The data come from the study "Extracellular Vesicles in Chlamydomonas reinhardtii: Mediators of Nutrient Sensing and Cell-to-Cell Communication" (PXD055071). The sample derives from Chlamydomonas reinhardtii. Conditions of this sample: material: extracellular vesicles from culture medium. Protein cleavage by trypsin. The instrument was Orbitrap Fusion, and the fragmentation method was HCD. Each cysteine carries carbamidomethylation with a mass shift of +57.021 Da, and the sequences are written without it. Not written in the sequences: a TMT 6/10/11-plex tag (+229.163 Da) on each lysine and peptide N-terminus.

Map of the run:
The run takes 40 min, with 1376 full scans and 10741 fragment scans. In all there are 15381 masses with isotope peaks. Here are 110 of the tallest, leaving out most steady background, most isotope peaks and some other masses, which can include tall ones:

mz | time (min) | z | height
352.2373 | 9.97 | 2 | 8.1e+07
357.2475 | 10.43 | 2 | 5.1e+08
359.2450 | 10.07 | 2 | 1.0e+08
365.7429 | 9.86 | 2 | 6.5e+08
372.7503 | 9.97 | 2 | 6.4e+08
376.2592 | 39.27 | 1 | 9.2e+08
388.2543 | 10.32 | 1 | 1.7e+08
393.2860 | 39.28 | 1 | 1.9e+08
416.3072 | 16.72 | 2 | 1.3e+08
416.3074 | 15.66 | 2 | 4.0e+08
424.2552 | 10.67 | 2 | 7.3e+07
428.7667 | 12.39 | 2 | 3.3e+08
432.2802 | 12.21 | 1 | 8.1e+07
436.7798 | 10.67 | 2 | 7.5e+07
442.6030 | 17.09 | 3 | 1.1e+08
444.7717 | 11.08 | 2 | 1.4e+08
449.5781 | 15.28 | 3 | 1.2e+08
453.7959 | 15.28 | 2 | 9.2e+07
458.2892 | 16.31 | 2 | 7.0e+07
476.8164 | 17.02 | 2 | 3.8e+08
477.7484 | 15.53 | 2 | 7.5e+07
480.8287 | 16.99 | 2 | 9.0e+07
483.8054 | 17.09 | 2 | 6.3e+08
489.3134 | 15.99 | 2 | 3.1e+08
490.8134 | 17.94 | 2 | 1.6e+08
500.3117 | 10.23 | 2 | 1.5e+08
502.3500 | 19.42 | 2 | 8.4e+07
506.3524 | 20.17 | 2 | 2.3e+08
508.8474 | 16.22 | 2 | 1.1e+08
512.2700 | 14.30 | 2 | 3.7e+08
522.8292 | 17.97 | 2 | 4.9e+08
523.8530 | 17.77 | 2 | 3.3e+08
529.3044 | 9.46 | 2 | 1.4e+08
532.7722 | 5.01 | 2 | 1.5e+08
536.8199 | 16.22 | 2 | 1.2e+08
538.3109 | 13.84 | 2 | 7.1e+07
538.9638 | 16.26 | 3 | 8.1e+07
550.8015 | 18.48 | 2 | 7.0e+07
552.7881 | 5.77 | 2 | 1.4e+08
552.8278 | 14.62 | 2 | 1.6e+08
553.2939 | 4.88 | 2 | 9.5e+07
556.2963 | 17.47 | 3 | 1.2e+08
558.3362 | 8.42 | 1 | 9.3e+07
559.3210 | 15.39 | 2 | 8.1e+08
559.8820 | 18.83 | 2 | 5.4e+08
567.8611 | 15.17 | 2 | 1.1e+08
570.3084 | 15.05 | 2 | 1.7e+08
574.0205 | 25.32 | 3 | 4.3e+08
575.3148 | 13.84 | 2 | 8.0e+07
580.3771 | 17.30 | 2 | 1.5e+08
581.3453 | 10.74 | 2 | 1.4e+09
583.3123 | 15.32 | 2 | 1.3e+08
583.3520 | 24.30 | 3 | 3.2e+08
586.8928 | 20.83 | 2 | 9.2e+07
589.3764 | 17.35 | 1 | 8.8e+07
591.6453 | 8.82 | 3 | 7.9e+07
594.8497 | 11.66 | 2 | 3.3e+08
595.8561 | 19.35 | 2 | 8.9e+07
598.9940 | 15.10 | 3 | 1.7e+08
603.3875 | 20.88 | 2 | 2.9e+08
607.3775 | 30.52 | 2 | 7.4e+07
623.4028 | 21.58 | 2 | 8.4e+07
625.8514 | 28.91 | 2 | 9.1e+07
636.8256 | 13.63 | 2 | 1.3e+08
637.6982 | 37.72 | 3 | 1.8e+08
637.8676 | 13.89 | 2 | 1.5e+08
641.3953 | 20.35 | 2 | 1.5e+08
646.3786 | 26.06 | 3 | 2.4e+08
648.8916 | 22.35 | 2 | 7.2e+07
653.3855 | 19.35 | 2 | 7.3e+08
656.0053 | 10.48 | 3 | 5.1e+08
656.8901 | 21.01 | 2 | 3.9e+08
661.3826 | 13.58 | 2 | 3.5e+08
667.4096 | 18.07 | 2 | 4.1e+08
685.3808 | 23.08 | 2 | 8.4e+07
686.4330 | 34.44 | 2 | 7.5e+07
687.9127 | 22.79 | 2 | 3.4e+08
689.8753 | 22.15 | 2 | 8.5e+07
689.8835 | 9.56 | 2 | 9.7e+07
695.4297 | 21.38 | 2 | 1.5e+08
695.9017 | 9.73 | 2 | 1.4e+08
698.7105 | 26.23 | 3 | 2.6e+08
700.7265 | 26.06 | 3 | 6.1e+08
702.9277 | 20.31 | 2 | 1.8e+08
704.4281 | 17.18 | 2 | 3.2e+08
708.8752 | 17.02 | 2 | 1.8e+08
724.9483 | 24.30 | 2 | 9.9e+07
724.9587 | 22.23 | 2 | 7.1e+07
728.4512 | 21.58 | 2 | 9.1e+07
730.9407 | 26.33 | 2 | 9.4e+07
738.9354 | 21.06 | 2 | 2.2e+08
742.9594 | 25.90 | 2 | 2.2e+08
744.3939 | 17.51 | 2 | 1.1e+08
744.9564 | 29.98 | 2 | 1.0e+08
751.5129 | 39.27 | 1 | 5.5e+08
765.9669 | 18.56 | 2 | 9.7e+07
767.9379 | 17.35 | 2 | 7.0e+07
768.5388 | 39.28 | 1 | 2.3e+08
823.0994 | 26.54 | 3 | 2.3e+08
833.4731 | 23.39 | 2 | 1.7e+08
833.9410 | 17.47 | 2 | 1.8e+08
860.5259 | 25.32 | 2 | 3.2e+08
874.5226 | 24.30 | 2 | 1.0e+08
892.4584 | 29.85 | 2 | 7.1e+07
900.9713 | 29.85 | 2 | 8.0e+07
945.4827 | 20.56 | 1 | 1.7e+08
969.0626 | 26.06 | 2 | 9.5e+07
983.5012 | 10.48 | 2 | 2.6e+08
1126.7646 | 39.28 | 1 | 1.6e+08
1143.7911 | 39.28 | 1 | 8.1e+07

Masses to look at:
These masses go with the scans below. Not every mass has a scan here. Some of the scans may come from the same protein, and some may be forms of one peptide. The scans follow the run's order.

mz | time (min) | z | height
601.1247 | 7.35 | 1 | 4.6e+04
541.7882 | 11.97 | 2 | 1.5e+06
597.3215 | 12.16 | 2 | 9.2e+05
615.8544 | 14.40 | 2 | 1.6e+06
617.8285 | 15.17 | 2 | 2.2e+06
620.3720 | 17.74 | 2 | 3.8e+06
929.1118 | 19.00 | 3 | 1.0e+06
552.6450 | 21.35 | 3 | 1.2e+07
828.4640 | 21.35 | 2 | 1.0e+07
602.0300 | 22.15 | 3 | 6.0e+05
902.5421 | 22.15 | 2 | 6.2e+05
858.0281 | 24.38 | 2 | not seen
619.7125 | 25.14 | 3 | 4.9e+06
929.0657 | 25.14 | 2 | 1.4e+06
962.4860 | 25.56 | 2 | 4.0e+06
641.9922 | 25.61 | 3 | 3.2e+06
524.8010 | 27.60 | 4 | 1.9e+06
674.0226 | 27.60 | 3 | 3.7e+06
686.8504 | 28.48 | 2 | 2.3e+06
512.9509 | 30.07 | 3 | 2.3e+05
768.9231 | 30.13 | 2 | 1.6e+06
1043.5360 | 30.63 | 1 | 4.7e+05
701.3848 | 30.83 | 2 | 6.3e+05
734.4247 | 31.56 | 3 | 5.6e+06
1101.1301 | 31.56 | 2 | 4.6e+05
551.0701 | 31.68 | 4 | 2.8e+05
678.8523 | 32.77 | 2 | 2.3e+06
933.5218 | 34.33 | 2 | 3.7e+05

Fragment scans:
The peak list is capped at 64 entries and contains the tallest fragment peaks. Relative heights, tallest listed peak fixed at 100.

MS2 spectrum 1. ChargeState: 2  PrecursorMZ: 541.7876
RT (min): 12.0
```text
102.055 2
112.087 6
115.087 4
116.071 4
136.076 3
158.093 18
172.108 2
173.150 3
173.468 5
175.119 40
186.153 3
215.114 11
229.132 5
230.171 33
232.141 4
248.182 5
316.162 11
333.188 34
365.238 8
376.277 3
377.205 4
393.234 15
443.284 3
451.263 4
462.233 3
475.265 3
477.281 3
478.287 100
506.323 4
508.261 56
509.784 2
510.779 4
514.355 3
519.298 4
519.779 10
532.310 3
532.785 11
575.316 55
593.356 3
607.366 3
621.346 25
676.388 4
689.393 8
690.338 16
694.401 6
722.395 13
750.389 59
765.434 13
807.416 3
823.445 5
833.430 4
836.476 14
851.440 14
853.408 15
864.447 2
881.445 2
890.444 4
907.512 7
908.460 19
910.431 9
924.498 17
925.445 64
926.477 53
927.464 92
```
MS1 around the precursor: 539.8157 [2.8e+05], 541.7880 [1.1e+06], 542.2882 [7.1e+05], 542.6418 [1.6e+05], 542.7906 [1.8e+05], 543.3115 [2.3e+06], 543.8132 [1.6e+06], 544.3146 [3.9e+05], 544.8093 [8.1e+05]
Fragment annotation:
| m/z | ion |
|---|---|
| 175.119 | y1 +R |
| 232.141 | y2 +G |
| 333.188 | y3 +T |
| 462.233 | y4 +E |
| 575.316 | y5 +L |
| 690.338 | y6 +D |
| 393.234 | b1 +Y |
| 508.261 | b2 +D |
| 621.346 | b3 +L |
| 750.389 | b4 +E |
| 851.440 | b5 +T |
| 908.460 | b6 +G |
| 158.093 | y1-17 |
| 215.114 | y2-17 |
| 316.162 | y3-17 |
| 833.430 | b5-18 |
| 890.444 | b6-18 |
| 365.238 | a1 |
| 593.356 | a3 |
| 722.395 | a4 |
| 823.445 | a5 |
| 532.785 | prec-18^2+ |
| 102.055 | immonium E |
| 112.087 | immonium R-17 |
| 136.076 | immonium Y |
| 230.171 | cleaved tag |
Proposed peptide: YDLETGR (very strong)

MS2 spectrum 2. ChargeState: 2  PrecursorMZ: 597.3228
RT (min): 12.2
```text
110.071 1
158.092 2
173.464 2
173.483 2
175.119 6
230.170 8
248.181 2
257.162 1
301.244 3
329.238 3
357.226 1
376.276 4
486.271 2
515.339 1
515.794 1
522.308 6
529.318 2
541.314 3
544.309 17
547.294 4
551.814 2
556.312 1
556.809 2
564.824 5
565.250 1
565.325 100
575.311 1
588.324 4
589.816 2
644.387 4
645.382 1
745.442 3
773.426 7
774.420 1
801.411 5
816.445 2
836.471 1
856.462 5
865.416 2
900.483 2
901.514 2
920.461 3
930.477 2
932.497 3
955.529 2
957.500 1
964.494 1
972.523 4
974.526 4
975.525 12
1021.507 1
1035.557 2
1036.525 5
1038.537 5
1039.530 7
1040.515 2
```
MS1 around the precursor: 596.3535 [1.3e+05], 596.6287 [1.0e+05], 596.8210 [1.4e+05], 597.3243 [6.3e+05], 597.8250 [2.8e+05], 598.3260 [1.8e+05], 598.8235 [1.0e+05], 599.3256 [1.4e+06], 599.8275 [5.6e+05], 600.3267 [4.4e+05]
Fragment annotation:
| m/z | ion |
|---|---|
| 175.119 | y1 +R |
| 865.416 | y7 |
| 329.238 | b1 +V |
| 515.339 | b3 +SV |
| 644.387 | b4 +E |
| 773.426 | b5 +E |
| 920.461 | b6 +M[Oxidation] |
| 158.092 | y1-17 |
| 257.162 | y2-17 |
| 357.226 | y3-64 |
| 486.271 | y4-64 |
| 801.411 | y7-64 |
| 856.462 | b6-64 |
| 955.529 | b7-64 |
| 301.244 | a1 |
| 565.325 | prec-64^2+ |
| 588.324 | prec-18^2+ |
| 230.170 | cleaved tag |
Proposed peptide: VSVEEM[Oxidation]VR (strong)

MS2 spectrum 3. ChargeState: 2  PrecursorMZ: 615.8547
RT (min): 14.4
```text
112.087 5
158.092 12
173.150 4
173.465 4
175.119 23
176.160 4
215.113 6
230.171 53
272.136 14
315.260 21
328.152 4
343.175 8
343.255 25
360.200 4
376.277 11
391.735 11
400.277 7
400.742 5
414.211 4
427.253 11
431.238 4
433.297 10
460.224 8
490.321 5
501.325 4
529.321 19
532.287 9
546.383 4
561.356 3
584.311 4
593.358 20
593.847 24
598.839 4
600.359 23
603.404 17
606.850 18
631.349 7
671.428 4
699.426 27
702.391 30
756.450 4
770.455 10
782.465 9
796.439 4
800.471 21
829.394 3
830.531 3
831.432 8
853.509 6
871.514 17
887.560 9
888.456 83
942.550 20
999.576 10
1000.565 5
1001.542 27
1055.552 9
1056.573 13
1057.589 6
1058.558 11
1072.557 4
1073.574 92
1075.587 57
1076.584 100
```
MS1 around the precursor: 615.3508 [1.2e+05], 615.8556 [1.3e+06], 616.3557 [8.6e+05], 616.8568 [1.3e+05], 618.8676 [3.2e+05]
Fragment annotation:
| m/z | ion |
|---|---|
| 175.119 | y1 +R |
| 360.200 | y4 +AGG |
| 431.238 | y5 +A |
| 532.287 | y6 +T |
| 631.349 | y7 +V |
| 702.391 | y8 +A |
| 831.432 | y9 +E |
| 888.456 | y10 +G |
| 343.255 | b1 +I |
| 400.277 | b2 +G |
| 529.321 | b3 +E |
| 600.359 | b4 +A |
| 699.426 | b5 +V |
| 800.471 | b6 +T |
| 871.514 | b7 +A |
| 942.550 | b8 +A |
| 999.576 | b9 +G |
| 158.092 | y1-17 |
| 215.113 | y2-17 |
| 272.136 | y3-17 |
| 343.175 | y4-17 |
| 414.211 | y5-17 |
| 782.465 | b6-18 |
| 853.509 | b7-18 |
| 315.260 | a1 |
| 501.325 | a3 |
| 671.428 | a5 |
| 606.850 | prec-18^2+ |
| 112.087 | immonium R-17 |
| 230.171 | cleaved tag |
Proposed peptide: IGEAVTAAGGR (very strong)

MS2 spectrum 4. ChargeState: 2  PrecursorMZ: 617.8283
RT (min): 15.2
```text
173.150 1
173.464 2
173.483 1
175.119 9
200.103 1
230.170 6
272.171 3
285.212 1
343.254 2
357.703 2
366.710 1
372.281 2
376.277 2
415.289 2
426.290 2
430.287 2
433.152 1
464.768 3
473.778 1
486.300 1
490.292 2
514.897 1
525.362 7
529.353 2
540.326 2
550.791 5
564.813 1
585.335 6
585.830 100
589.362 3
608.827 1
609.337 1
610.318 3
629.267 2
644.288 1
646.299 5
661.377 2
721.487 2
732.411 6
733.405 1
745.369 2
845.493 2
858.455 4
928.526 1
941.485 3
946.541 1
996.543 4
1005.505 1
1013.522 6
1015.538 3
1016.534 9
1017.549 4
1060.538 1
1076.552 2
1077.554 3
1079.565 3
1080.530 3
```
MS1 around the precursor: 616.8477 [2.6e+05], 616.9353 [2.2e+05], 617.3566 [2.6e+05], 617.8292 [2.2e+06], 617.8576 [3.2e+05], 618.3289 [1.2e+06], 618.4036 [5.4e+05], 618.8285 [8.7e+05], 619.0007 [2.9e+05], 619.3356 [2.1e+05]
Fragment annotation:
| m/z | ion |
|---|---|
| 175.119 | y1 +R |
| 646.299 | y5 |
| 745.369 | y6 +V |
| 858.455 | y7 +L |
| 490.292 | b2 +M[Oxidation]L |
| 589.362 | b3 +V |
| 1060.538 | b7 |
| 433.152 | y3-17 |
| 629.267 | y5-17 |
| 426.290 | b2-64 |
| 525.362 | b3-64 |
| 721.487 | b5-64 |
| 996.543 | b7-64 |
| 585.830 | prec-64^2+ |
| 608.827 | prec-18^2+ |
| 230.170 | cleaved tag |
Proposed peptide: M[Oxidation]LVPVCDR (strong)

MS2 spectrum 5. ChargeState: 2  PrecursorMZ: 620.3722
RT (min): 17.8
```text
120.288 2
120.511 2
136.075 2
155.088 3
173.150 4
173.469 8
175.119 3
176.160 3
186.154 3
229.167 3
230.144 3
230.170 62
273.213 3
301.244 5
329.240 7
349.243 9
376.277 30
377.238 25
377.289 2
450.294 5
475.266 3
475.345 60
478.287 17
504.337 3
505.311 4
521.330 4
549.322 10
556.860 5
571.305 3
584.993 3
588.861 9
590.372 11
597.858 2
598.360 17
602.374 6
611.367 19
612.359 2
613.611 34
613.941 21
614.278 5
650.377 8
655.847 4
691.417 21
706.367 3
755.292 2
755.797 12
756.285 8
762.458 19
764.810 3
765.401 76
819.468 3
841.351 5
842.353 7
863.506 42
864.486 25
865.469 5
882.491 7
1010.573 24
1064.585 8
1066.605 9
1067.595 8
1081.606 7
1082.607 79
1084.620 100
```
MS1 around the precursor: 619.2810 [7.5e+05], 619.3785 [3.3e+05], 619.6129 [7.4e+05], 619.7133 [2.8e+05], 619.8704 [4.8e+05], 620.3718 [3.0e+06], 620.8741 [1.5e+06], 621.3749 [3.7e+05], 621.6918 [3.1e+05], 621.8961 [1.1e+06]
Fragment annotation:
| m/z | ion |
|---|---|
| 376.277 | y1 +K |
| 475.345 | y2 +V |
| 590.372 | y3 +D |
| 691.417 | y4 +T |
| 762.458 | y5 +A |
| 863.506 | y6 +T |
| 377.238 | b1 +F |
| 478.287 | b2 +T |
| 549.322 | b3 +A |
| 650.377 | b4 +T |
| 765.401 | b5 +D |
| 349.243 | a1 |
| 450.294 | a2 |
| 521.330 | a3 |
| 611.367 | prec-18^2+ |
| 230.170 | cleaved tag |
Proposed peptide: FTATDVK (very strong)

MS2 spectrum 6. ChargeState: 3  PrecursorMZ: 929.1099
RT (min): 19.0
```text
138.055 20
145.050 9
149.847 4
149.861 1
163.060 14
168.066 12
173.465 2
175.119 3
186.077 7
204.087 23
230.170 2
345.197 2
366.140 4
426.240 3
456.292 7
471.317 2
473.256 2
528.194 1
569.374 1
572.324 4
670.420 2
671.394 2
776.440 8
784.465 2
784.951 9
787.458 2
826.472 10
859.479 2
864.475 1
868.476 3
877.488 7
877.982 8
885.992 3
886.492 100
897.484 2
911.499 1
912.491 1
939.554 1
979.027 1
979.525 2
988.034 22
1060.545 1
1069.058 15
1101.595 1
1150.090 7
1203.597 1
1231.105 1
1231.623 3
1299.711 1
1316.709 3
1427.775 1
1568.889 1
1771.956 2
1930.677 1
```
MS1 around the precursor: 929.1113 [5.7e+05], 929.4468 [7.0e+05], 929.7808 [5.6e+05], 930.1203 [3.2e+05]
Fragment annotation:
| m/z | ion |
|---|---|
| 175.119 | y1 +R |
| 456.292 | y4 +PAL |
| 569.374 | y5 +L |
| 670.420 | y6 +T |
| 784.465 | y7 +N |
| 345.197 | b1 +D |
| 473.256 | b2 +Q |
| 572.324 | b3 +V |
| 671.394 | b4 +V |
| 138.055 | oxonium HexNAc fragment |
| 168.066 | oxonium HexNAc-2H2O |
| 186.077 | oxonium HexNAc-H2O |
| 204.087 | oxonium HexNAc |
| 366.140 | oxonium HexHexNAc |
| 528.194 | oxonium Hex2HexNAc |
| 784.951 | Y0^2+ |
| 886.492 | Y1^2+ |
| 988.034 | Y2^2+ |
| 1069.058 | Y3^2+ |
| 1150.090 | Y4^2+ |
| 1231.105 | Y5^2+ |
| 1568.889 | Y0 |
| 1771.956 | Y1 |
| 230.170 | cleaved tag |
Proposed peptide: DQVVN[Glycan:HexNAc2Hex5]NTLPALR (strong)

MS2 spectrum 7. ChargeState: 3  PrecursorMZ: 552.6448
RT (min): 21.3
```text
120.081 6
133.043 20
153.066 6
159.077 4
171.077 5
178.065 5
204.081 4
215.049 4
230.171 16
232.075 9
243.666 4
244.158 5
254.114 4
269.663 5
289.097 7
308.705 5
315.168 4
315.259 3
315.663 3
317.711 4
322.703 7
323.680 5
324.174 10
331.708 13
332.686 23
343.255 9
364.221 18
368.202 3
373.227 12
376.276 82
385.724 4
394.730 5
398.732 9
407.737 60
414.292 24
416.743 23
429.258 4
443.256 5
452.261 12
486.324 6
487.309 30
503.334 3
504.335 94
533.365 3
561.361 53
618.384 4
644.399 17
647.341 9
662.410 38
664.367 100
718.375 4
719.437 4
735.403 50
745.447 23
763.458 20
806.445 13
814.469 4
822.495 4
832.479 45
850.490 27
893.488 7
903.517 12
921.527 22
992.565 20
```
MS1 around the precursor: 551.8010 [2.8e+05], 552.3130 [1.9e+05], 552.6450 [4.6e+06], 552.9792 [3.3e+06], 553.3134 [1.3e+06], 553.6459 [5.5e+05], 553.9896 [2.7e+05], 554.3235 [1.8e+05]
Fragment annotation:
| m/z | ion |
|---|---|
| 376.276 | y1 +K |
| 504.335 | y2 +Q |
| 664.367 | y3 +C |
| 332.686 | y3^2+ |
| 735.403 | y4 +A |
| 368.202 | y4^2+ |
| 806.445 | y5 +A |
| 343.255 | b1 +I |
| 414.292 | b2 +A |
| 561.361 | b3 +F |
| 662.410 | b4 +T |
| 763.458 | b5 +T |
| 850.490 | b6 +S |
| 921.527 | b7 +A |
| 992.565 | b8 +A |
| 486.324 | y2-18 |
| 487.309 | y2-17 |
| 244.158 | y2-17^2+ |
| 647.341 | y3-17 |
| 324.174 | y3-17^2+ |
| 718.375 | y4-17 |
| 644.399 | b4-18 |
| 745.447 | b5-18 |
| 832.479 | b6-18 |
| 903.517 | b7-18 |
| 315.259 | a1 |
| 533.365 | a3 |
| 822.495 | a6 |
| 159.077 | internal SA |
| 204.081 | internal AC-28 |
| 232.075 | internal AC |
| 289.097 | internal CQ |
| 120.081 | immonium F |
| 133.043 | immonium C(cam) |
| 230.171 | cleaved tag |
Proposed peptide: IAFTTSAACQK (very strong)

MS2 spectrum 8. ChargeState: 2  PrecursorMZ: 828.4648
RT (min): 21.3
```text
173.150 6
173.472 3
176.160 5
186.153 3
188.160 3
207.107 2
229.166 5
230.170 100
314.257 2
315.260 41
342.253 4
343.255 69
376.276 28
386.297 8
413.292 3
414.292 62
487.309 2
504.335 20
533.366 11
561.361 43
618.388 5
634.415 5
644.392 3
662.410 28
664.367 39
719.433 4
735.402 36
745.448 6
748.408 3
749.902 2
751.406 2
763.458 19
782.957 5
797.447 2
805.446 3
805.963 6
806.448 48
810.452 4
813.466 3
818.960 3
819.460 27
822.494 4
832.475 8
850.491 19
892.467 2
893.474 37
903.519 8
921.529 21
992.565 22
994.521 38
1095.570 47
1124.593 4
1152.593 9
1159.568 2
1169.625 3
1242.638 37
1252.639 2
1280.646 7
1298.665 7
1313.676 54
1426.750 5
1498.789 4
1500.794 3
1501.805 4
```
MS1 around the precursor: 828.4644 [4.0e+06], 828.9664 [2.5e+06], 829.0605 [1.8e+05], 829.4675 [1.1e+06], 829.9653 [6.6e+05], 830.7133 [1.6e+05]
Same neutral mass as scan 7, at another charge and at about the same time. The peaks in common include that scan's b6, b7, b8, y1, y2, y3, y4 and y5.
Fragment annotation:
| m/z | ion |
|---|---|
| 376.276 | y1 +K |
| 504.335 | y2 +Q |
| 664.367 | y3 +C |
| 735.402 | y4 +A |
| 806.448 | y5 +A |
| 893.474 | y6 +S |
| 994.521 | y7 +T |
| 1095.570 | y8 +T |
| 1242.638 | y9 +F |
| 1313.676 | y10 +A |
| 343.255 | b1 +I |
| 414.292 | b2 +A |
| 561.361 | b3 +F |
| 662.410 | b4 +T |
| 763.458 | b5 +T |
| 850.491 | b6 +S |
| 921.529 | b7 +A |
| 992.565 | b8 +A |
| 1152.593 | b9 +C |
| 1280.646 | b10 +Q |
| 487.309 | y2-17 |
| 644.392 | b4-18 |
| 745.448 | b5-18 |
| 832.475 | b6-18 |
| 903.519 | b7-18 |
| 315.260 | a1 |
| 386.297 | a2 |
| 533.366 | a3 |
| 634.415 | a4 |
| 822.494 | a6 |
| 1124.593 | a9 |
| 819.460 | prec-18^2+ |
| 230.170 | cleaved tag |
Proposed peptide: IAFTTSAACQK (very strong)

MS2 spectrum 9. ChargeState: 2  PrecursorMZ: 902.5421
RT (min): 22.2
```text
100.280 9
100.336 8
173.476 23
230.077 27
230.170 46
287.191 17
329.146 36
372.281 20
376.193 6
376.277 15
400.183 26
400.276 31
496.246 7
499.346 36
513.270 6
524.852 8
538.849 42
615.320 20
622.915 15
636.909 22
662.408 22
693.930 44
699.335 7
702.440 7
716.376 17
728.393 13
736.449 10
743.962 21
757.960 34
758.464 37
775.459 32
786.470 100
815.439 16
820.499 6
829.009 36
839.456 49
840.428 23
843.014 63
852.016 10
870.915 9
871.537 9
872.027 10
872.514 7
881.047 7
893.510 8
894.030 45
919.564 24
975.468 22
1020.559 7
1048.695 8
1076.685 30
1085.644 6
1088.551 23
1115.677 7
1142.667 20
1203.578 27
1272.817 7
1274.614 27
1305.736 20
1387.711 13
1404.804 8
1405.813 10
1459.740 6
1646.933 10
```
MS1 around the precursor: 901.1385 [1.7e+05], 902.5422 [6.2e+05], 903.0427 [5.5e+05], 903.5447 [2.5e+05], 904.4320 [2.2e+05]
Fragment annotation:
| m/z | ion |
|---|---|
| 728.393 | y7 |
| 1085.644 | y8 +K |
| 1142.667 | y9 +G |
| 1305.736 | y10 +Y |
| 1404.804 | y11 +V |
| 287.191 | b1 +G |
| 400.276 | b2 +I |
| 499.346 | b3 +V |
| 662.408 | b4 +Y |
| 1076.685 | b6 +GK |
| 538.849 | b6^2+ |
| 1272.817 | b8 +PV |
| 636.909 | b8^2+ |
| 693.930 | b9^2+ +N |
| 757.960 | b10^2+ +Q |
| 786.470 | b11^2+ +G |
| 843.014 | b12^2+ +I |
| 372.281 | a2 |
| 1048.695 | a6 |
| 894.030 | prec-17^2+ |
| 230.170 | cleaved tag |
| 758.464 | b10^2+ M+1 |
| 1405.813 | y11 M+1 |
Proposed peptide: GIVYGKPVNQGIT (very strong)

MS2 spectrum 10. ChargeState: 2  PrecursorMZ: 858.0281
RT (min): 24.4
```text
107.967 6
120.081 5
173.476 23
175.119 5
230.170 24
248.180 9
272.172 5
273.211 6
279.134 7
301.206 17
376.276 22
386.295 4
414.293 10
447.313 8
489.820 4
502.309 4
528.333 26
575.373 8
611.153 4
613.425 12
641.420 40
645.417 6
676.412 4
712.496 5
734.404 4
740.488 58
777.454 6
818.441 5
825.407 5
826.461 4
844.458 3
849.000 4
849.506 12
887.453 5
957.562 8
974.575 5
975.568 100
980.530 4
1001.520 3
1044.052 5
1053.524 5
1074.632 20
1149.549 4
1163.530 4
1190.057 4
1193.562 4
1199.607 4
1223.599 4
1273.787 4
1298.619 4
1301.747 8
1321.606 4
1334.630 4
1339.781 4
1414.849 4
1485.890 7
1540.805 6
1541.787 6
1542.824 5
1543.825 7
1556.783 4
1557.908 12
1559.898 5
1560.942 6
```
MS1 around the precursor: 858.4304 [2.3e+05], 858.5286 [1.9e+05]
Fragment annotation:
| m/z | ion |
|---|---|
| 376.276 | y1 +K |
| 447.313 | y2 +A |
| 575.373 | y4 +GA |
| 676.412 | y5 +T |
| 975.568 | y8 +PTT |
| 1074.632 | y9 +V |
| 1301.747 | y11 +NI |
| 1414.849 | y12 +L |
| 301.206 | b1 +A |
| 414.293 | b2 +L |
| 528.333 | b3 +N |
| 641.420 | b4 +I |
| 740.488 | b5 +V |
| 1339.781 | b12 |
| 957.562 | y8-18 |
| 273.211 | a1 |
| 386.295 | a2 |
| 613.425 | a4 |
| 712.496 | a5 |
| 849.506 | prec-17^2+ |
| 230.170 | cleaved tag |
Proposed peptide: ALNIVPTTTGAAK (very strong)

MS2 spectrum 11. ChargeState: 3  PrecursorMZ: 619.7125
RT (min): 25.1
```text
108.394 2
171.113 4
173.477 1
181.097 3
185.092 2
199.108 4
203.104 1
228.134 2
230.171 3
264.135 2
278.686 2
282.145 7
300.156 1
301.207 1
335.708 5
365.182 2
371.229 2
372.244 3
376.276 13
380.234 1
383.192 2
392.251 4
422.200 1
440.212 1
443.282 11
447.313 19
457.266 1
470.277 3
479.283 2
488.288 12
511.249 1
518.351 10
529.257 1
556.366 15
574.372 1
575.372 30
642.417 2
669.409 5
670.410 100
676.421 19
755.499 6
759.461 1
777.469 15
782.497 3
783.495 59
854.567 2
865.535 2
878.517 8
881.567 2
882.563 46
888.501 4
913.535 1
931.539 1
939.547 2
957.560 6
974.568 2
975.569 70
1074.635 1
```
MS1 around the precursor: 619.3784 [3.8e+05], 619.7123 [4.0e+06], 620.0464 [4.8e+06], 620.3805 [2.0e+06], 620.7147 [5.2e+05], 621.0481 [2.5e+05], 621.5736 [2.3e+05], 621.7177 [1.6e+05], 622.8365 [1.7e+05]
Compared with scan 10, this peptide measures about 142.07 Da heavier. Recurring here: scan 10's b1, y1, y2, y4, y5, y8 and y9. Shifted by that mass: scan 10's b2 to 556.366 (b4 here), b3 to 670.410 (b5 here), b4 to 783.495 (b6 here), b5 to 882.563 (b7 here).
Fragment annotation:
| m/z | ion |
|---|---|
| 376.276 | y1 +K |
| 447.313 | y2 +A |
| 518.351 | y3 +A |
| 575.372 | y4 +G |
| 676.421 | y5 +T |
| 777.469 | y6 +T |
| 878.517 | y7 +T |
| 975.569 | y8 +P |
| 488.288 | y8^2+ |
| 1074.635 | y9 +V |
| 301.207 | b1 +A |
| 372.244 | b2 +A |
| 443.282 | b3 +A |
| 556.366 | b4 +L |
| 670.410 | b5 +N |
| 783.495 | b6 +I |
| 882.563 | b7 +V |
| 759.461 | y6-18 |
| 380.234 | y6-18^2+ |
| 957.560 | y8-18 |
| 479.283 | y8-18^2+ |
| 865.535 | b7-17 |
| 642.417 | a5 |
| 755.499 | a6 |
| 854.567 | a7 |
| 171.113 | internal PT-28 |
| 181.097 | internal PT-18 |
| 185.092 | internal TT-18 |
| 199.108 | internal PT |
| 203.104 | internal TT |
| 228.134 | internal LN |
| 282.145 | internal PTT-18 |
| 300.156 | internal PTT |
| 230.171 | cleaved tag |
Proposed peptide: AAALNIVPTTTGAAK (very strong)

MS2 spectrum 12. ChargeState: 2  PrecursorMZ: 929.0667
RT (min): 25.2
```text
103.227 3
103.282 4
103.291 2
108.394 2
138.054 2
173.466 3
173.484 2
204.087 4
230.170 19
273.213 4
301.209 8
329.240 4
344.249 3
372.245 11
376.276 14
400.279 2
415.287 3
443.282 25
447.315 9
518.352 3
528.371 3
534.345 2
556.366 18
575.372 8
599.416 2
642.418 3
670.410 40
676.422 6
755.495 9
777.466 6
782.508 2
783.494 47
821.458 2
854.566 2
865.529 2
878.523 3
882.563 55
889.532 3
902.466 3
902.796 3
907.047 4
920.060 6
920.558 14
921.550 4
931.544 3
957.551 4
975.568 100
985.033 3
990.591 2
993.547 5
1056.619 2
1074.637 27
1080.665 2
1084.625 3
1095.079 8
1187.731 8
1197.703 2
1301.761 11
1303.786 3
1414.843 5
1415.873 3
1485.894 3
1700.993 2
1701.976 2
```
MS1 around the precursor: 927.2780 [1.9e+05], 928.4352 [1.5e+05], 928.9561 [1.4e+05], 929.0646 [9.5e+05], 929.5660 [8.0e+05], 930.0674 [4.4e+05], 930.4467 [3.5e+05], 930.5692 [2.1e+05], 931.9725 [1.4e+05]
The same neutral mass as scan 11, at another charge and at about the same time. The peaks in common include that scan's y2, y3, y4, y5, y6, y7, y8 and y9.
Fragment annotation:
| m/z | ion |
|---|---|
| 376.276 | y1 +K |
| 447.315 | y2 +A |
| 518.352 | y3 +A |
| 575.372 | y4 +G |
| 676.422 | y5 +T |
| 777.466 | y6 +T |
| 878.523 | y7 +T |
| 975.568 | y8 +P |
| 1074.637 | y9 +V |
| 1187.731 | y10 +I |
| 1301.761 | y11 +N |
| 1414.843 | y12 +L |
| 1485.894 | y13 +A |
| 301.209 | b1 +A |
| 372.245 | b2 +A |
| 443.282 | b3 +A |
| 556.366 | b4 +L |
| 670.410 | b5 +N |
| 783.494 | b6 +I |
| 882.563 | b7 +V |
| 1080.665 | b9 +PT |
| 957.551 | y8-18 |
| 1056.619 | y9-18 |
| 865.529 | b7-17 |
| 273.213 | a1 |
| 344.249 | a2 |
| 415.287 | a3 |
| 528.371 | a4 |
| 642.418 | a5 |
| 755.495 | a6 |
| 854.566 | a7 |
| 920.060 | prec-18^2+ |
| 920.558 | prec-17^2+ |
| 230.170 | cleaved tag |
Proposed peptide: AAALNIVPTTTGAAK (very strong)

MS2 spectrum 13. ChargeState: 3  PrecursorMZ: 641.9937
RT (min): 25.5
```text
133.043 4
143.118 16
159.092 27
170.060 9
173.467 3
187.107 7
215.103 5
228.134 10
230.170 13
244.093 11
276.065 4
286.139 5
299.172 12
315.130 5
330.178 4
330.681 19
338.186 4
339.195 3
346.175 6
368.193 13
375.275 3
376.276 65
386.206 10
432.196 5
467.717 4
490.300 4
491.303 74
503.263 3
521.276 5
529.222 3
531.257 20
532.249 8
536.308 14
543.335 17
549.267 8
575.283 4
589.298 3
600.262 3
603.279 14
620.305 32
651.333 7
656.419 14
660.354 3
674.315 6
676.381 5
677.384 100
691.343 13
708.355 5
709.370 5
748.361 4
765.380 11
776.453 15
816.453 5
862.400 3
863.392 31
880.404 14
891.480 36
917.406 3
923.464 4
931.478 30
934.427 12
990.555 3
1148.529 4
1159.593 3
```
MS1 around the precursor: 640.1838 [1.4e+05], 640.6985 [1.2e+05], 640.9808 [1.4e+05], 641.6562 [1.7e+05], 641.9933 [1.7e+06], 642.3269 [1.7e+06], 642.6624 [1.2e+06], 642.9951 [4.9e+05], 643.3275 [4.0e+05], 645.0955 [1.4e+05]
Fragment annotation:
| m/z | ion |
|---|---|
| 376.276 | y1 +K |
| 536.308 | y2 +C |
| 651.333 | y3 +N[Deamidated] |
| 708.355 | y4 +G |
| 765.380 | y5 +G |
| 880.404 | y6 +D |
| 543.335 | b3 +LAE |
| 656.419 | b4 +L |
| 816.453 | b5 +C |
| 931.478 | b6 +D |
| 1159.593 | b8 +ID |
| 862.400 | y6-18 |
| 432.196 | y6-17^2+ |
| 286.139 | internal IDG |
| 133.043 | immonium C(cam) |
| 230.170 | cleaved tag |
Proposed peptide: LAELCDIDGGN[Deamidated]CK (very strong)

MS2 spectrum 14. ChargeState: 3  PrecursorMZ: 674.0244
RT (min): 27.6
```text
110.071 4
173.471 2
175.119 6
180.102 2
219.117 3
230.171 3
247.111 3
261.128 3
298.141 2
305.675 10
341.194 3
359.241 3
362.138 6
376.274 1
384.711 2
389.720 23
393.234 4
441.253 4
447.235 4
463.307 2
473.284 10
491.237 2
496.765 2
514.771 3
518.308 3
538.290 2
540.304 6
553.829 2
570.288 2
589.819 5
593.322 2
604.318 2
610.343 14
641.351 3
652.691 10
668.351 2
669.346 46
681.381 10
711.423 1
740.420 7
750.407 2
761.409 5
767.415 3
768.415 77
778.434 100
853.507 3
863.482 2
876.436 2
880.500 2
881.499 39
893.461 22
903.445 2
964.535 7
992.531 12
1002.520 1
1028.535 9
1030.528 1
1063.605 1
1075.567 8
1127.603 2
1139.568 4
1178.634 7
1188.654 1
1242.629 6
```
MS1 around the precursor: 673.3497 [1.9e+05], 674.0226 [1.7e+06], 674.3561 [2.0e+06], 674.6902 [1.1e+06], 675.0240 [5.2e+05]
Fragment annotation:
| m/z | ion |
|---|---|
| 175.119 | y1 +R |
| 359.241 | y3 +AI |
| 473.284 | y4 +N |
| 610.343 | y5 +H |
| 305.675 | y5^2+ |
| 681.381 | y6 +A |
| 341.194 | y6^2+ |
| 778.434 | y7 +P |
| 389.720 | y7^2+ |
| 893.461 | y8 +D |
| 447.235 | y8^2+ |
| 992.531 | y9 +V |
| 496.765 | y9^2+ |
| 1139.568 | y10 +M[Oxidation] |
| 570.288 | y10^2+ |
| 393.234 | b1 +Y |
| 540.304 | b2 +F |
| 669.346 | b3 +E |
| 768.415 | b4 +V |
| 881.499 | b5 +I |
| 1028.535 | b6 +M[Oxidation] |
| 1127.603 | b7 +V |
| 1242.629 | b8 +D |
| 593.322 | y5-17 |
| 761.409 | y7-17 |
| 876.436 | y8-17 |
| 1075.567 | y10-64 |
| 538.290 | y10-64^2+ |
| 1188.654 | y11-64 |
| 750.407 | b4-18 |
| 863.482 | b5-18 |
| 964.535 | b6-64 |
| 1063.605 | b7-64 |
| 1178.634 | b8-64 |
| 641.351 | a3 |
| 740.420 | a4 |
| 853.507 | a5 |
| 652.691 | prec-64^3+ |
| 668.351 | prec-17^3+ |
| 219.117 | internal M[Oxidation]V-28 |
| 247.111 | internal M[Oxidation]V |
| 261.128 | internal IM[Oxidation] |
| 362.138 | internal M[Oxidation]VD |
| 491.237 | internal PAHNA |
| 604.318 | internal PAHNAI |
| 110.071 | immonium H |
| 230.171 | cleaved tag |
Proposed peptide: YFEVIM[Oxidation]VDPAHNAIR (very strong)

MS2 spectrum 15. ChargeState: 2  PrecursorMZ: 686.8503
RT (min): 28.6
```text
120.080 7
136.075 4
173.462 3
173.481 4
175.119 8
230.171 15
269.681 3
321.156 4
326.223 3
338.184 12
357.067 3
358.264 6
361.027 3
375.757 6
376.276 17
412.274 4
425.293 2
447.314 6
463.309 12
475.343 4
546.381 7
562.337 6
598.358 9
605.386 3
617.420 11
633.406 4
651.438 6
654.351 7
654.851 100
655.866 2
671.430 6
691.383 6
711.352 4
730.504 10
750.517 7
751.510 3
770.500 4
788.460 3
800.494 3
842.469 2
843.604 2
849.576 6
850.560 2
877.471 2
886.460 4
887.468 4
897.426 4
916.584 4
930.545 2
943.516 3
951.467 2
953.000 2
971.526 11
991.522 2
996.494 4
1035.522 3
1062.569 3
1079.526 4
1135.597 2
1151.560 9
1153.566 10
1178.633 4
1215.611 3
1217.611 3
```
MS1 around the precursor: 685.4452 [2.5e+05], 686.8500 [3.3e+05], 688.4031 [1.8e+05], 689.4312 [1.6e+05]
Fragment annotation:
| m/z | ion |
|---|---|
| 175.119 | y1 +R |
| 338.184 | y2 +Y |
| 711.352 | y5 +PFE |
| 897.426 | y6 +W |
| 996.494 | y7 +V |
| 1035.522 | b6 |
| 321.156 | y2-17 |
| 598.358 | b3-64 |
| 971.526 | b6-64 |
| 654.851 | prec-64^2+ |
| 120.080 | immonium F |
| 136.075 | immonium Y |
| 230.171 | cleaved tag |
Proposed peptide: M[Oxidation]VWPFEYR (strong)

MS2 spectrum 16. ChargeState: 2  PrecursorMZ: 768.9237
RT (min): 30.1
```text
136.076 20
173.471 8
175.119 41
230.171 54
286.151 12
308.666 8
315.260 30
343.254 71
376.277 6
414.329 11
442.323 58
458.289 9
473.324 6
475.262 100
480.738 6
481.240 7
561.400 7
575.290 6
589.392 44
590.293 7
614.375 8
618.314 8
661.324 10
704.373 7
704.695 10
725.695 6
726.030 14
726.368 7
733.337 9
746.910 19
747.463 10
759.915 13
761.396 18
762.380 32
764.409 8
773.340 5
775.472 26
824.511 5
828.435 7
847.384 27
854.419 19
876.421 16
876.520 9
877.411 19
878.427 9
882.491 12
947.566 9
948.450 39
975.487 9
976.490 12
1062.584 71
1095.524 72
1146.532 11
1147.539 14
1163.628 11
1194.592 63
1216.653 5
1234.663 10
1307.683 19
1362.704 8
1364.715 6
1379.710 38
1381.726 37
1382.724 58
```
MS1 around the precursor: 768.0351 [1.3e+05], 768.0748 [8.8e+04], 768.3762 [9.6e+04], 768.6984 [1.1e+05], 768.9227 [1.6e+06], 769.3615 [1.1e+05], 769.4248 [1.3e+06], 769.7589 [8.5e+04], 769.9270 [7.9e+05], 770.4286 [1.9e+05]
Fragment annotation:
| m/z | ion |
|---|---|
| 175.119 | y1 +R |
| 475.262 | y4 +TAQ |
| 590.293 | y5 +D |
| 661.324 | y6 +A |
| 762.380 | y7 +T |
| 948.450 | y8 +W |
| 1095.524 | y9 +F |
| 1194.592 | y10 +V |
| 343.254 | b1 +L |
| 442.323 | b2 +V |
| 589.392 | b3 +F |
| 775.472 | b4 +W |
| 876.520 | b5 +T |
| 1062.584 | b7 +AD |
| 1163.628 | b8 +T |
| 1234.663 | b9 +A |
| 286.151 | y2-17 |
| 1216.653 | b9-18 |
| 315.260 | a1 |
| 414.329 | a2 |
| 561.400 | a3 |
| 759.915 | prec-18^2+ |
| 230.171 | cleaved tag |
Proposed peptide: LVFWTADTAQR (very strong)

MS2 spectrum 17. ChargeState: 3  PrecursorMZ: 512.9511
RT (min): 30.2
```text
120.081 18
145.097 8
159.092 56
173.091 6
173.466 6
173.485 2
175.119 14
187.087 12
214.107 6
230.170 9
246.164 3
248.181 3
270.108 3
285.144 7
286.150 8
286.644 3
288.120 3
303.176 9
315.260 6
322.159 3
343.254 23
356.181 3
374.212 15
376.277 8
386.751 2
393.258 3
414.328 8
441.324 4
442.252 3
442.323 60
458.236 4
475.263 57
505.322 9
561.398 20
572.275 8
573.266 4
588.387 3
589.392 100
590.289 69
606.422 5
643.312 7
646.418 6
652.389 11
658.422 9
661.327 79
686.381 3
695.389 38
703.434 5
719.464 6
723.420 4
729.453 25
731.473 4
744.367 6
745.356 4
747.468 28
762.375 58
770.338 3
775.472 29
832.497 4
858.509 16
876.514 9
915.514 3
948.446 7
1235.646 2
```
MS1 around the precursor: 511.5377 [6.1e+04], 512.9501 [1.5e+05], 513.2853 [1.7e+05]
The same neutral mass as scan 16, in a different charge state and at about the same time. Recurring here: scan 16's b4, b5, y1, y4, y5, y6, y7 and y8.
Fragment annotation:
| m/z | ion |
|---|---|
| 175.119 | y1 +R |
| 303.176 | y2 +Q |
| 374.212 | y3 +A |
| 475.263 | y4 +T |
| 590.289 | y5 +D |
| 661.327 | y6 +A |
| 762.375 | y7 +T |
| 948.446 | y8 +W |
| 343.254 | b1 +L |
| 442.323 | b2 +V |
| 589.392 | b3 +F |
| 775.472 | b4 +W |
| 876.514 | b5 +T |
| 286.150 | y2-17 |
| 458.236 | y4-17 |
| 572.275 | y5-18 |
| 573.266 | y5-17 |
| 286.644 | y5-18^2+ |
| 643.312 | y6-18 |
| 322.159 | y6-18^2+ |
| 744.367 | y7-18 |
| 858.509 | b5-18 |
| 315.260 | a1 |
| 414.328 | a2 |
| 561.398 | a3 |
| 145.097 | internal TA-28 |
| 173.091 | internal TA |
| 270.108 | internal TAD-18 |
| 288.120 | internal TAD |
| 120.081 | immonium F |
| 159.092 | immonium W |
| 230.170 | cleaved tag |
Proposed peptide: LVFWTADTAQR (very strong)

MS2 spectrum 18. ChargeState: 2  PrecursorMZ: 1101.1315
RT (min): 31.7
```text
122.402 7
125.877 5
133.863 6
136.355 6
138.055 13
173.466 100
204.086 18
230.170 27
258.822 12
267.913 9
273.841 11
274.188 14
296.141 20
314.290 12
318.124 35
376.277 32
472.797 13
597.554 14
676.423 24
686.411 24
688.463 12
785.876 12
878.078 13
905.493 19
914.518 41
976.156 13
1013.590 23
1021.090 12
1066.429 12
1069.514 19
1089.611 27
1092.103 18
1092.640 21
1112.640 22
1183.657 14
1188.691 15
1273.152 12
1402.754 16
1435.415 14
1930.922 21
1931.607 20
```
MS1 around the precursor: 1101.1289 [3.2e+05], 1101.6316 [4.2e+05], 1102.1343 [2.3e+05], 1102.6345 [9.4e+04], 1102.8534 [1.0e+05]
Fragment annotation:
| m/z | ion |
|---|---|
| 376.277 | y1 +K |
| 676.423 | y5 |
| 905.493 | y7 +ND |
| 1089.611 | y9 +AI |
| 1188.691 | y10 +V |
| 1402.754 | y12 +DV |
| 686.411 | b4 |
| 914.518 | b6 +LD |
| 1013.590 | b7 +V |
| 1112.640 | b8 +V |
| 230.170 | cleaved tag |
Proposed peptide: QNTLLDVVAINDSGGVK (very strong)

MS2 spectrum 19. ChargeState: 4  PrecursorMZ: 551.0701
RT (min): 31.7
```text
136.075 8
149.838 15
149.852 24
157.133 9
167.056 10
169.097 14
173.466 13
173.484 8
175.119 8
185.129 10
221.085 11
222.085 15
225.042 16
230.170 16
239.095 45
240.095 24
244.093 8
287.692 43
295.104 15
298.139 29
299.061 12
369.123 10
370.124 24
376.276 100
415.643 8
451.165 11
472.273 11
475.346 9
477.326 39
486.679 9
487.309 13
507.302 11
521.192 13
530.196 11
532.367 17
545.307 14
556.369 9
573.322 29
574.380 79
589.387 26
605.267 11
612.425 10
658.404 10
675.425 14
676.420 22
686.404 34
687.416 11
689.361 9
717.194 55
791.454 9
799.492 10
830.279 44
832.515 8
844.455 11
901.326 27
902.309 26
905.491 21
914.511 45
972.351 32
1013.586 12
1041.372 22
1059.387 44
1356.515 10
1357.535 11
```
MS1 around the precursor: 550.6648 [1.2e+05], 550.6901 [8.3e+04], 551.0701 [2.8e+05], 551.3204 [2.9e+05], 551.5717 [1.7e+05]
The same neutral mass as scan 18, at another charge and at about the same time. Shared peaks include scan 18's b4, b6, b7, y1, y5 and y7.
Fragment annotation:
| m/z | ion |
|---|---|
| 376.276 | y1 +K |
| 475.346 | y2 +V |
| 532.367 | y3 +G |
| 589.387 | y4 +G |
| 676.420 | y5 +S |
| 791.454 | y6 +D |
| 905.491 | y7 +N |
| 545.307 | y9^2+ +AI |
| 472.273 | b2 +QN |
| 573.322 | b3 +T |
| 686.404 | b4 +L |
| 799.492 | b5 +L |
| 914.511 | b6 +D |
| 1013.586 | b7 +V |
| 658.404 | y5-18 |
| 230.170 | cleaved tag |
Proposed peptide: QNTLLDVVAINDSGGVK (very strong)

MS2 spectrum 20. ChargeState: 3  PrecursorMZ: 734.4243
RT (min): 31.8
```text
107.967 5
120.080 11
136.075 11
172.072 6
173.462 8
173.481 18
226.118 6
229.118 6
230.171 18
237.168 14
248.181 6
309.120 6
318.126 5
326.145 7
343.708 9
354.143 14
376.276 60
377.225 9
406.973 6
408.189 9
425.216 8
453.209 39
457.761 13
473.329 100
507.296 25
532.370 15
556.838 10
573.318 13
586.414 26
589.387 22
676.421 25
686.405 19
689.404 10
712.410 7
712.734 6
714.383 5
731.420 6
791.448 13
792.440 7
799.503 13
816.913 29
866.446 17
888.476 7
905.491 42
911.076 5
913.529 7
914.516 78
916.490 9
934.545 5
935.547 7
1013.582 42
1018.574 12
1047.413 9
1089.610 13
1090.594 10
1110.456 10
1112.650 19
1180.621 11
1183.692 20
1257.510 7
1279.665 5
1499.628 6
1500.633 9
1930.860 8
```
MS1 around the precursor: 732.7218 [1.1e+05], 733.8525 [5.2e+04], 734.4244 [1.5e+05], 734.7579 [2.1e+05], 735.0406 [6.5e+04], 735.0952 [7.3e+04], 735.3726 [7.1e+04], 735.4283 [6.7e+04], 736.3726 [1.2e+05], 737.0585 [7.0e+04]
Same neutral mass as scan 19, in a different charge state and at about the same time. Recurring here: that scan's b6, b7, y1, y3, y4, y5, y6 and y7.
Fragment annotation:
| m/z | ion |
|---|---|
| 376.276 | y1 +K |
| 532.370 | y3 +GV |
| 589.387 | y4 +G |
| 676.421 | y5 +S |
| 791.448 | y6 +D |
| 905.491 | y7 +N |
| 1018.574 | y8 +I |
| 1089.610 | y9 +A |
| 573.318 | b3 +QNT |
| 686.405 | b4 +L |
| 914.516 | b6 +LD |
| 1013.582 | b7 +V |
| 1112.650 | b8 +V |
| 1183.692 | b9 +A |
| 229.118 | internal LD |
| 230.171 | cleaved tag |
Proposed peptide: QNTLLDVVAINDSGGVK (very strong)

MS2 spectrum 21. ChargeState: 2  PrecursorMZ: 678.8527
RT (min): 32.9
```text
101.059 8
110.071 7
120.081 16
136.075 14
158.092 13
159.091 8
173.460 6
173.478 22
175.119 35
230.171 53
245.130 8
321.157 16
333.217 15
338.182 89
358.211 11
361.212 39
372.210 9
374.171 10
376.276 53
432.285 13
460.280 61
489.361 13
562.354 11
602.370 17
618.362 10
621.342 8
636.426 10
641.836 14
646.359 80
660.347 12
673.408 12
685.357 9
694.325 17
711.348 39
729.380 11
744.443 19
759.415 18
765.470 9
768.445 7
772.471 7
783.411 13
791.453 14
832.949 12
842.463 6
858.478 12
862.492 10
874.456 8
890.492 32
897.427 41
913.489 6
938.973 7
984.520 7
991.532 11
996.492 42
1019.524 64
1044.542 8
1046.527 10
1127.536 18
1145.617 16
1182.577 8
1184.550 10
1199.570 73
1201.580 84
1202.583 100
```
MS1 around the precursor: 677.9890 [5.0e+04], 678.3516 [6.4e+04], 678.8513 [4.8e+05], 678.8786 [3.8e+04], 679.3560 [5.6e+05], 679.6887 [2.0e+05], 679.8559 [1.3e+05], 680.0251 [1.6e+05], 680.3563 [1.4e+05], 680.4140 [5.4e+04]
Against scan 15, this peptide measures about 16.00 Da lighter. Recurring here: scan 15's y1, y2, y5, y6 and y7. Shifted by that mass: scan 15's b6 to 1019.524.
Fragment annotation:
| m/z | ion |
|---|---|
| 175.119 | y1 +R |
| 338.182 | y2 +Y |
| 711.348 | y5 +PFE |
| 897.427 | y6 +W |
| 996.492 | y7 +V |
| 361.212 | b1 +M |
| 460.280 | b2 +V |
| 646.359 | b3 +W |
| 1019.524 | b6 +PFE |
| 1182.577 | b7 +Y |
| 158.092 | y1-17 |
| 321.157 | y2-17 |
| 694.325 | y5-17 |
| 333.217 | a1 |
| 432.285 | a2 |
| 618.362 | a3 |
| 991.532 | a6 |
| 245.130 | internal PF |
| 374.171 | internal PFE |
| 120.081 | immonium F |
| 136.075 | immonium Y |
| 159.091 | immonium W |
| 230.171 | cleaved tag |
Proposed peptide: MVWPFEYR (very strong)

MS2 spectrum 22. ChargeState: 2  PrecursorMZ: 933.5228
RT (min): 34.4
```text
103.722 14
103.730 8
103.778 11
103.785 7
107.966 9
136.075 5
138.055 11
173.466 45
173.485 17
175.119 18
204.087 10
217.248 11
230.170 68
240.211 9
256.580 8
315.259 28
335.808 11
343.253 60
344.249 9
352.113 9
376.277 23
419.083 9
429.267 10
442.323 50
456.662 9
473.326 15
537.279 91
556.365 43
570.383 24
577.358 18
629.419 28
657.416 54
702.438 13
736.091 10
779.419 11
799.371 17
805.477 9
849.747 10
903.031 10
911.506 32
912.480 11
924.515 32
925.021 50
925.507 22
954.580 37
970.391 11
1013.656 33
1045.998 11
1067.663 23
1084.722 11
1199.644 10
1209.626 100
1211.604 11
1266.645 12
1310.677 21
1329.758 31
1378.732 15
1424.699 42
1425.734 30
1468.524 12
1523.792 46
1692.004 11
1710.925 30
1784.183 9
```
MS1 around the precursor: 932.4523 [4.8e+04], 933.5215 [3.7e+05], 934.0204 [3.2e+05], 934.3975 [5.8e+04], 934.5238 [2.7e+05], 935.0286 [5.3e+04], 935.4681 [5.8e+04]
Fragment annotation:
| m/z | ion |
|---|---|
| 175.119 | y1 +R |
| 537.279 | y4 +NTF |
| 799.371 | y6 +FD |
| 1209.626 | y10 |
| 1310.677 | y11 +T |
| 1424.699 | y12 +N |
| 1523.792 | y13 +V |
| 343.253 | b1 +L |
| 442.323 | b2 +V |
| 556.365 | b3 +N |
| 657.416 | b4 +T |
| 954.580 | b7 +PSI |
| 1067.663 | b8 +I |
| 1329.758 | b10 +FD |
| 315.259 | a1 |
| 629.419 | a4 |
| 924.515 | prec-18^2+ |
| 230.170 | cleaved tag |
| 925.021 | prec-18^2+ M+1 |
Proposed peptide: LVNTPSIIFDNTFR (strong)

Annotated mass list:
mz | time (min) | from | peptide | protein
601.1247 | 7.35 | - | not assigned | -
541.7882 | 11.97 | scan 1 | YDLETGR | C-type lectin domain-containing protein (A0A2K3DRP3)
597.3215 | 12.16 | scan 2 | VSVEEM[Oxidation]VR | Peptidase C1A papain C-terminal domain-containing protein (A0A2K3CNP0)
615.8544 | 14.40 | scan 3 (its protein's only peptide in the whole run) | IGEAVTAAGGR | Uncharacterized protein (A0A2K3D7G8) (rests on one peptide)
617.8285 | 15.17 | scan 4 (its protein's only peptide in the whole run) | M[Oxidation]LVPVCDR | SRCR domain-containing protein (A0A2K3D963) (rests on one peptide)
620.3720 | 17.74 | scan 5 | FTATDVK | C-type lectin domain-containing protein (A0A2K3DRP3)
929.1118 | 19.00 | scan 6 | DQVVN[Glycan:HexNAc2Hex5]NTLPALR | C-type lectin domain-containing protein (A0A2K3DRP3)
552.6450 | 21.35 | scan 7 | IAFTTSAACQK | Pherophorin domain-containing protein (A0A2K3DB82)
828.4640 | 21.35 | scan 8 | IAFTTSAACQK | Pherophorin domain-containing protein (A0A2K3DB82)
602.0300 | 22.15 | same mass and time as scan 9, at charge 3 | GIVYGKPVNQGIT | Ribosomal protein L15 (A0A2K3E189)
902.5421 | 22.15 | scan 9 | GIVYGKPVNQGIT | Ribosomal protein L15 (A0A2K3E189)
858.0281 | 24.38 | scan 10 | ALNIVPTTTGAAK | GAPA
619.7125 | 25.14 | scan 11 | AAALNIVPTTTGAAK | GAPA
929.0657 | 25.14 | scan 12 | AAALNIVPTTTGAAK | GAPA
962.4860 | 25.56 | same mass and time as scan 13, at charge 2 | LAELCDIDGGN[Deamidated]CK | Pherophorin domain-containing protein (A0A2K3DB82)
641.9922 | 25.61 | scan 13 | LAELCDIDGGN[Deamidated]CK | Pherophorin domain-containing protein (A0A2K3DB82)
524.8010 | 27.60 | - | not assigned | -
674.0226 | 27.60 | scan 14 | YFEVIM[Oxidation]VDPAHNAIR | Ribosomal protein L15 (A0A2K3E189)
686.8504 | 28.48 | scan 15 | M[Oxidation]VWPFEYR | Pherophorin domain-containing protein (A0A2K3DB82)
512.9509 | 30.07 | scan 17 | LVFWTADTAQR | Peptidase C1A papain C-terminal domain-containing protein (A0A2K3CNP0)
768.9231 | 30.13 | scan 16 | LVFWTADTAQR | Peptidase C1A papain C-terminal domain-containing protein (A0A2K3CNP0)
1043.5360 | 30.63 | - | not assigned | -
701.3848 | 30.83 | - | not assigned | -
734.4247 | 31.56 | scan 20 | QNTLLDVVAINDSGGVK | GAPA
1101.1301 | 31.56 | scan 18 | QNTLLDVVAINDSGGVK | GAPA
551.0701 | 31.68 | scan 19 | QNTLLDVVAINDSGGVK | GAPA
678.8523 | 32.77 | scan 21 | MVWPFEYR | Pherophorin domain-containing protein (A0A2K3DB82)
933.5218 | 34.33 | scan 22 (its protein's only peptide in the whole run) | LVNTPSIIFDNTFR | C-type lectin domain-containing protein (A0A2K3DMC4) (rests on one peptide)

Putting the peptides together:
- Scans 1, 5 and 6: 3 peptides of C-type lectin domain-containing protein (CHLRE_06g309951v5, A0A2K3DRP3). These scans cover residues 4517-4528, 5474-5480 and 5596-5602 of its 7988 residues.
- Scans 2, 16 and 17: 2 peptides of Peptidase C1A papain C-terminal domain-containing protein (CHLRE_17g697300v5, A0A2K3CNP0). These scans cover residues 327-334 and 1168-1178 of its 2118 residues.
- Scans 7, 8, 13, 15 and 21: 3 peptides of Pherophorin domain-containing protein (CHLRE_10g451752v5, A0A2K3DB82). These scans cover residues 99-109, 172-184 and 304-311 of its 553 residues.
- Scans 9 and 14: 2 peptides of Ribosomal protein L15 (CHLRE_02g091100v5, A0A2K3E189). These scans cover residues 106-118 and 157-171 of its 232 residues.
- Scans 10, 11, 12, 18, 19 and 20: 3 peptides of Glyceraldehyde-3-phosphate dehydrogenase A, chloroplastic (GAPA, P50362). These scans cover residues 60-76 and 238-252 of its 374 residues.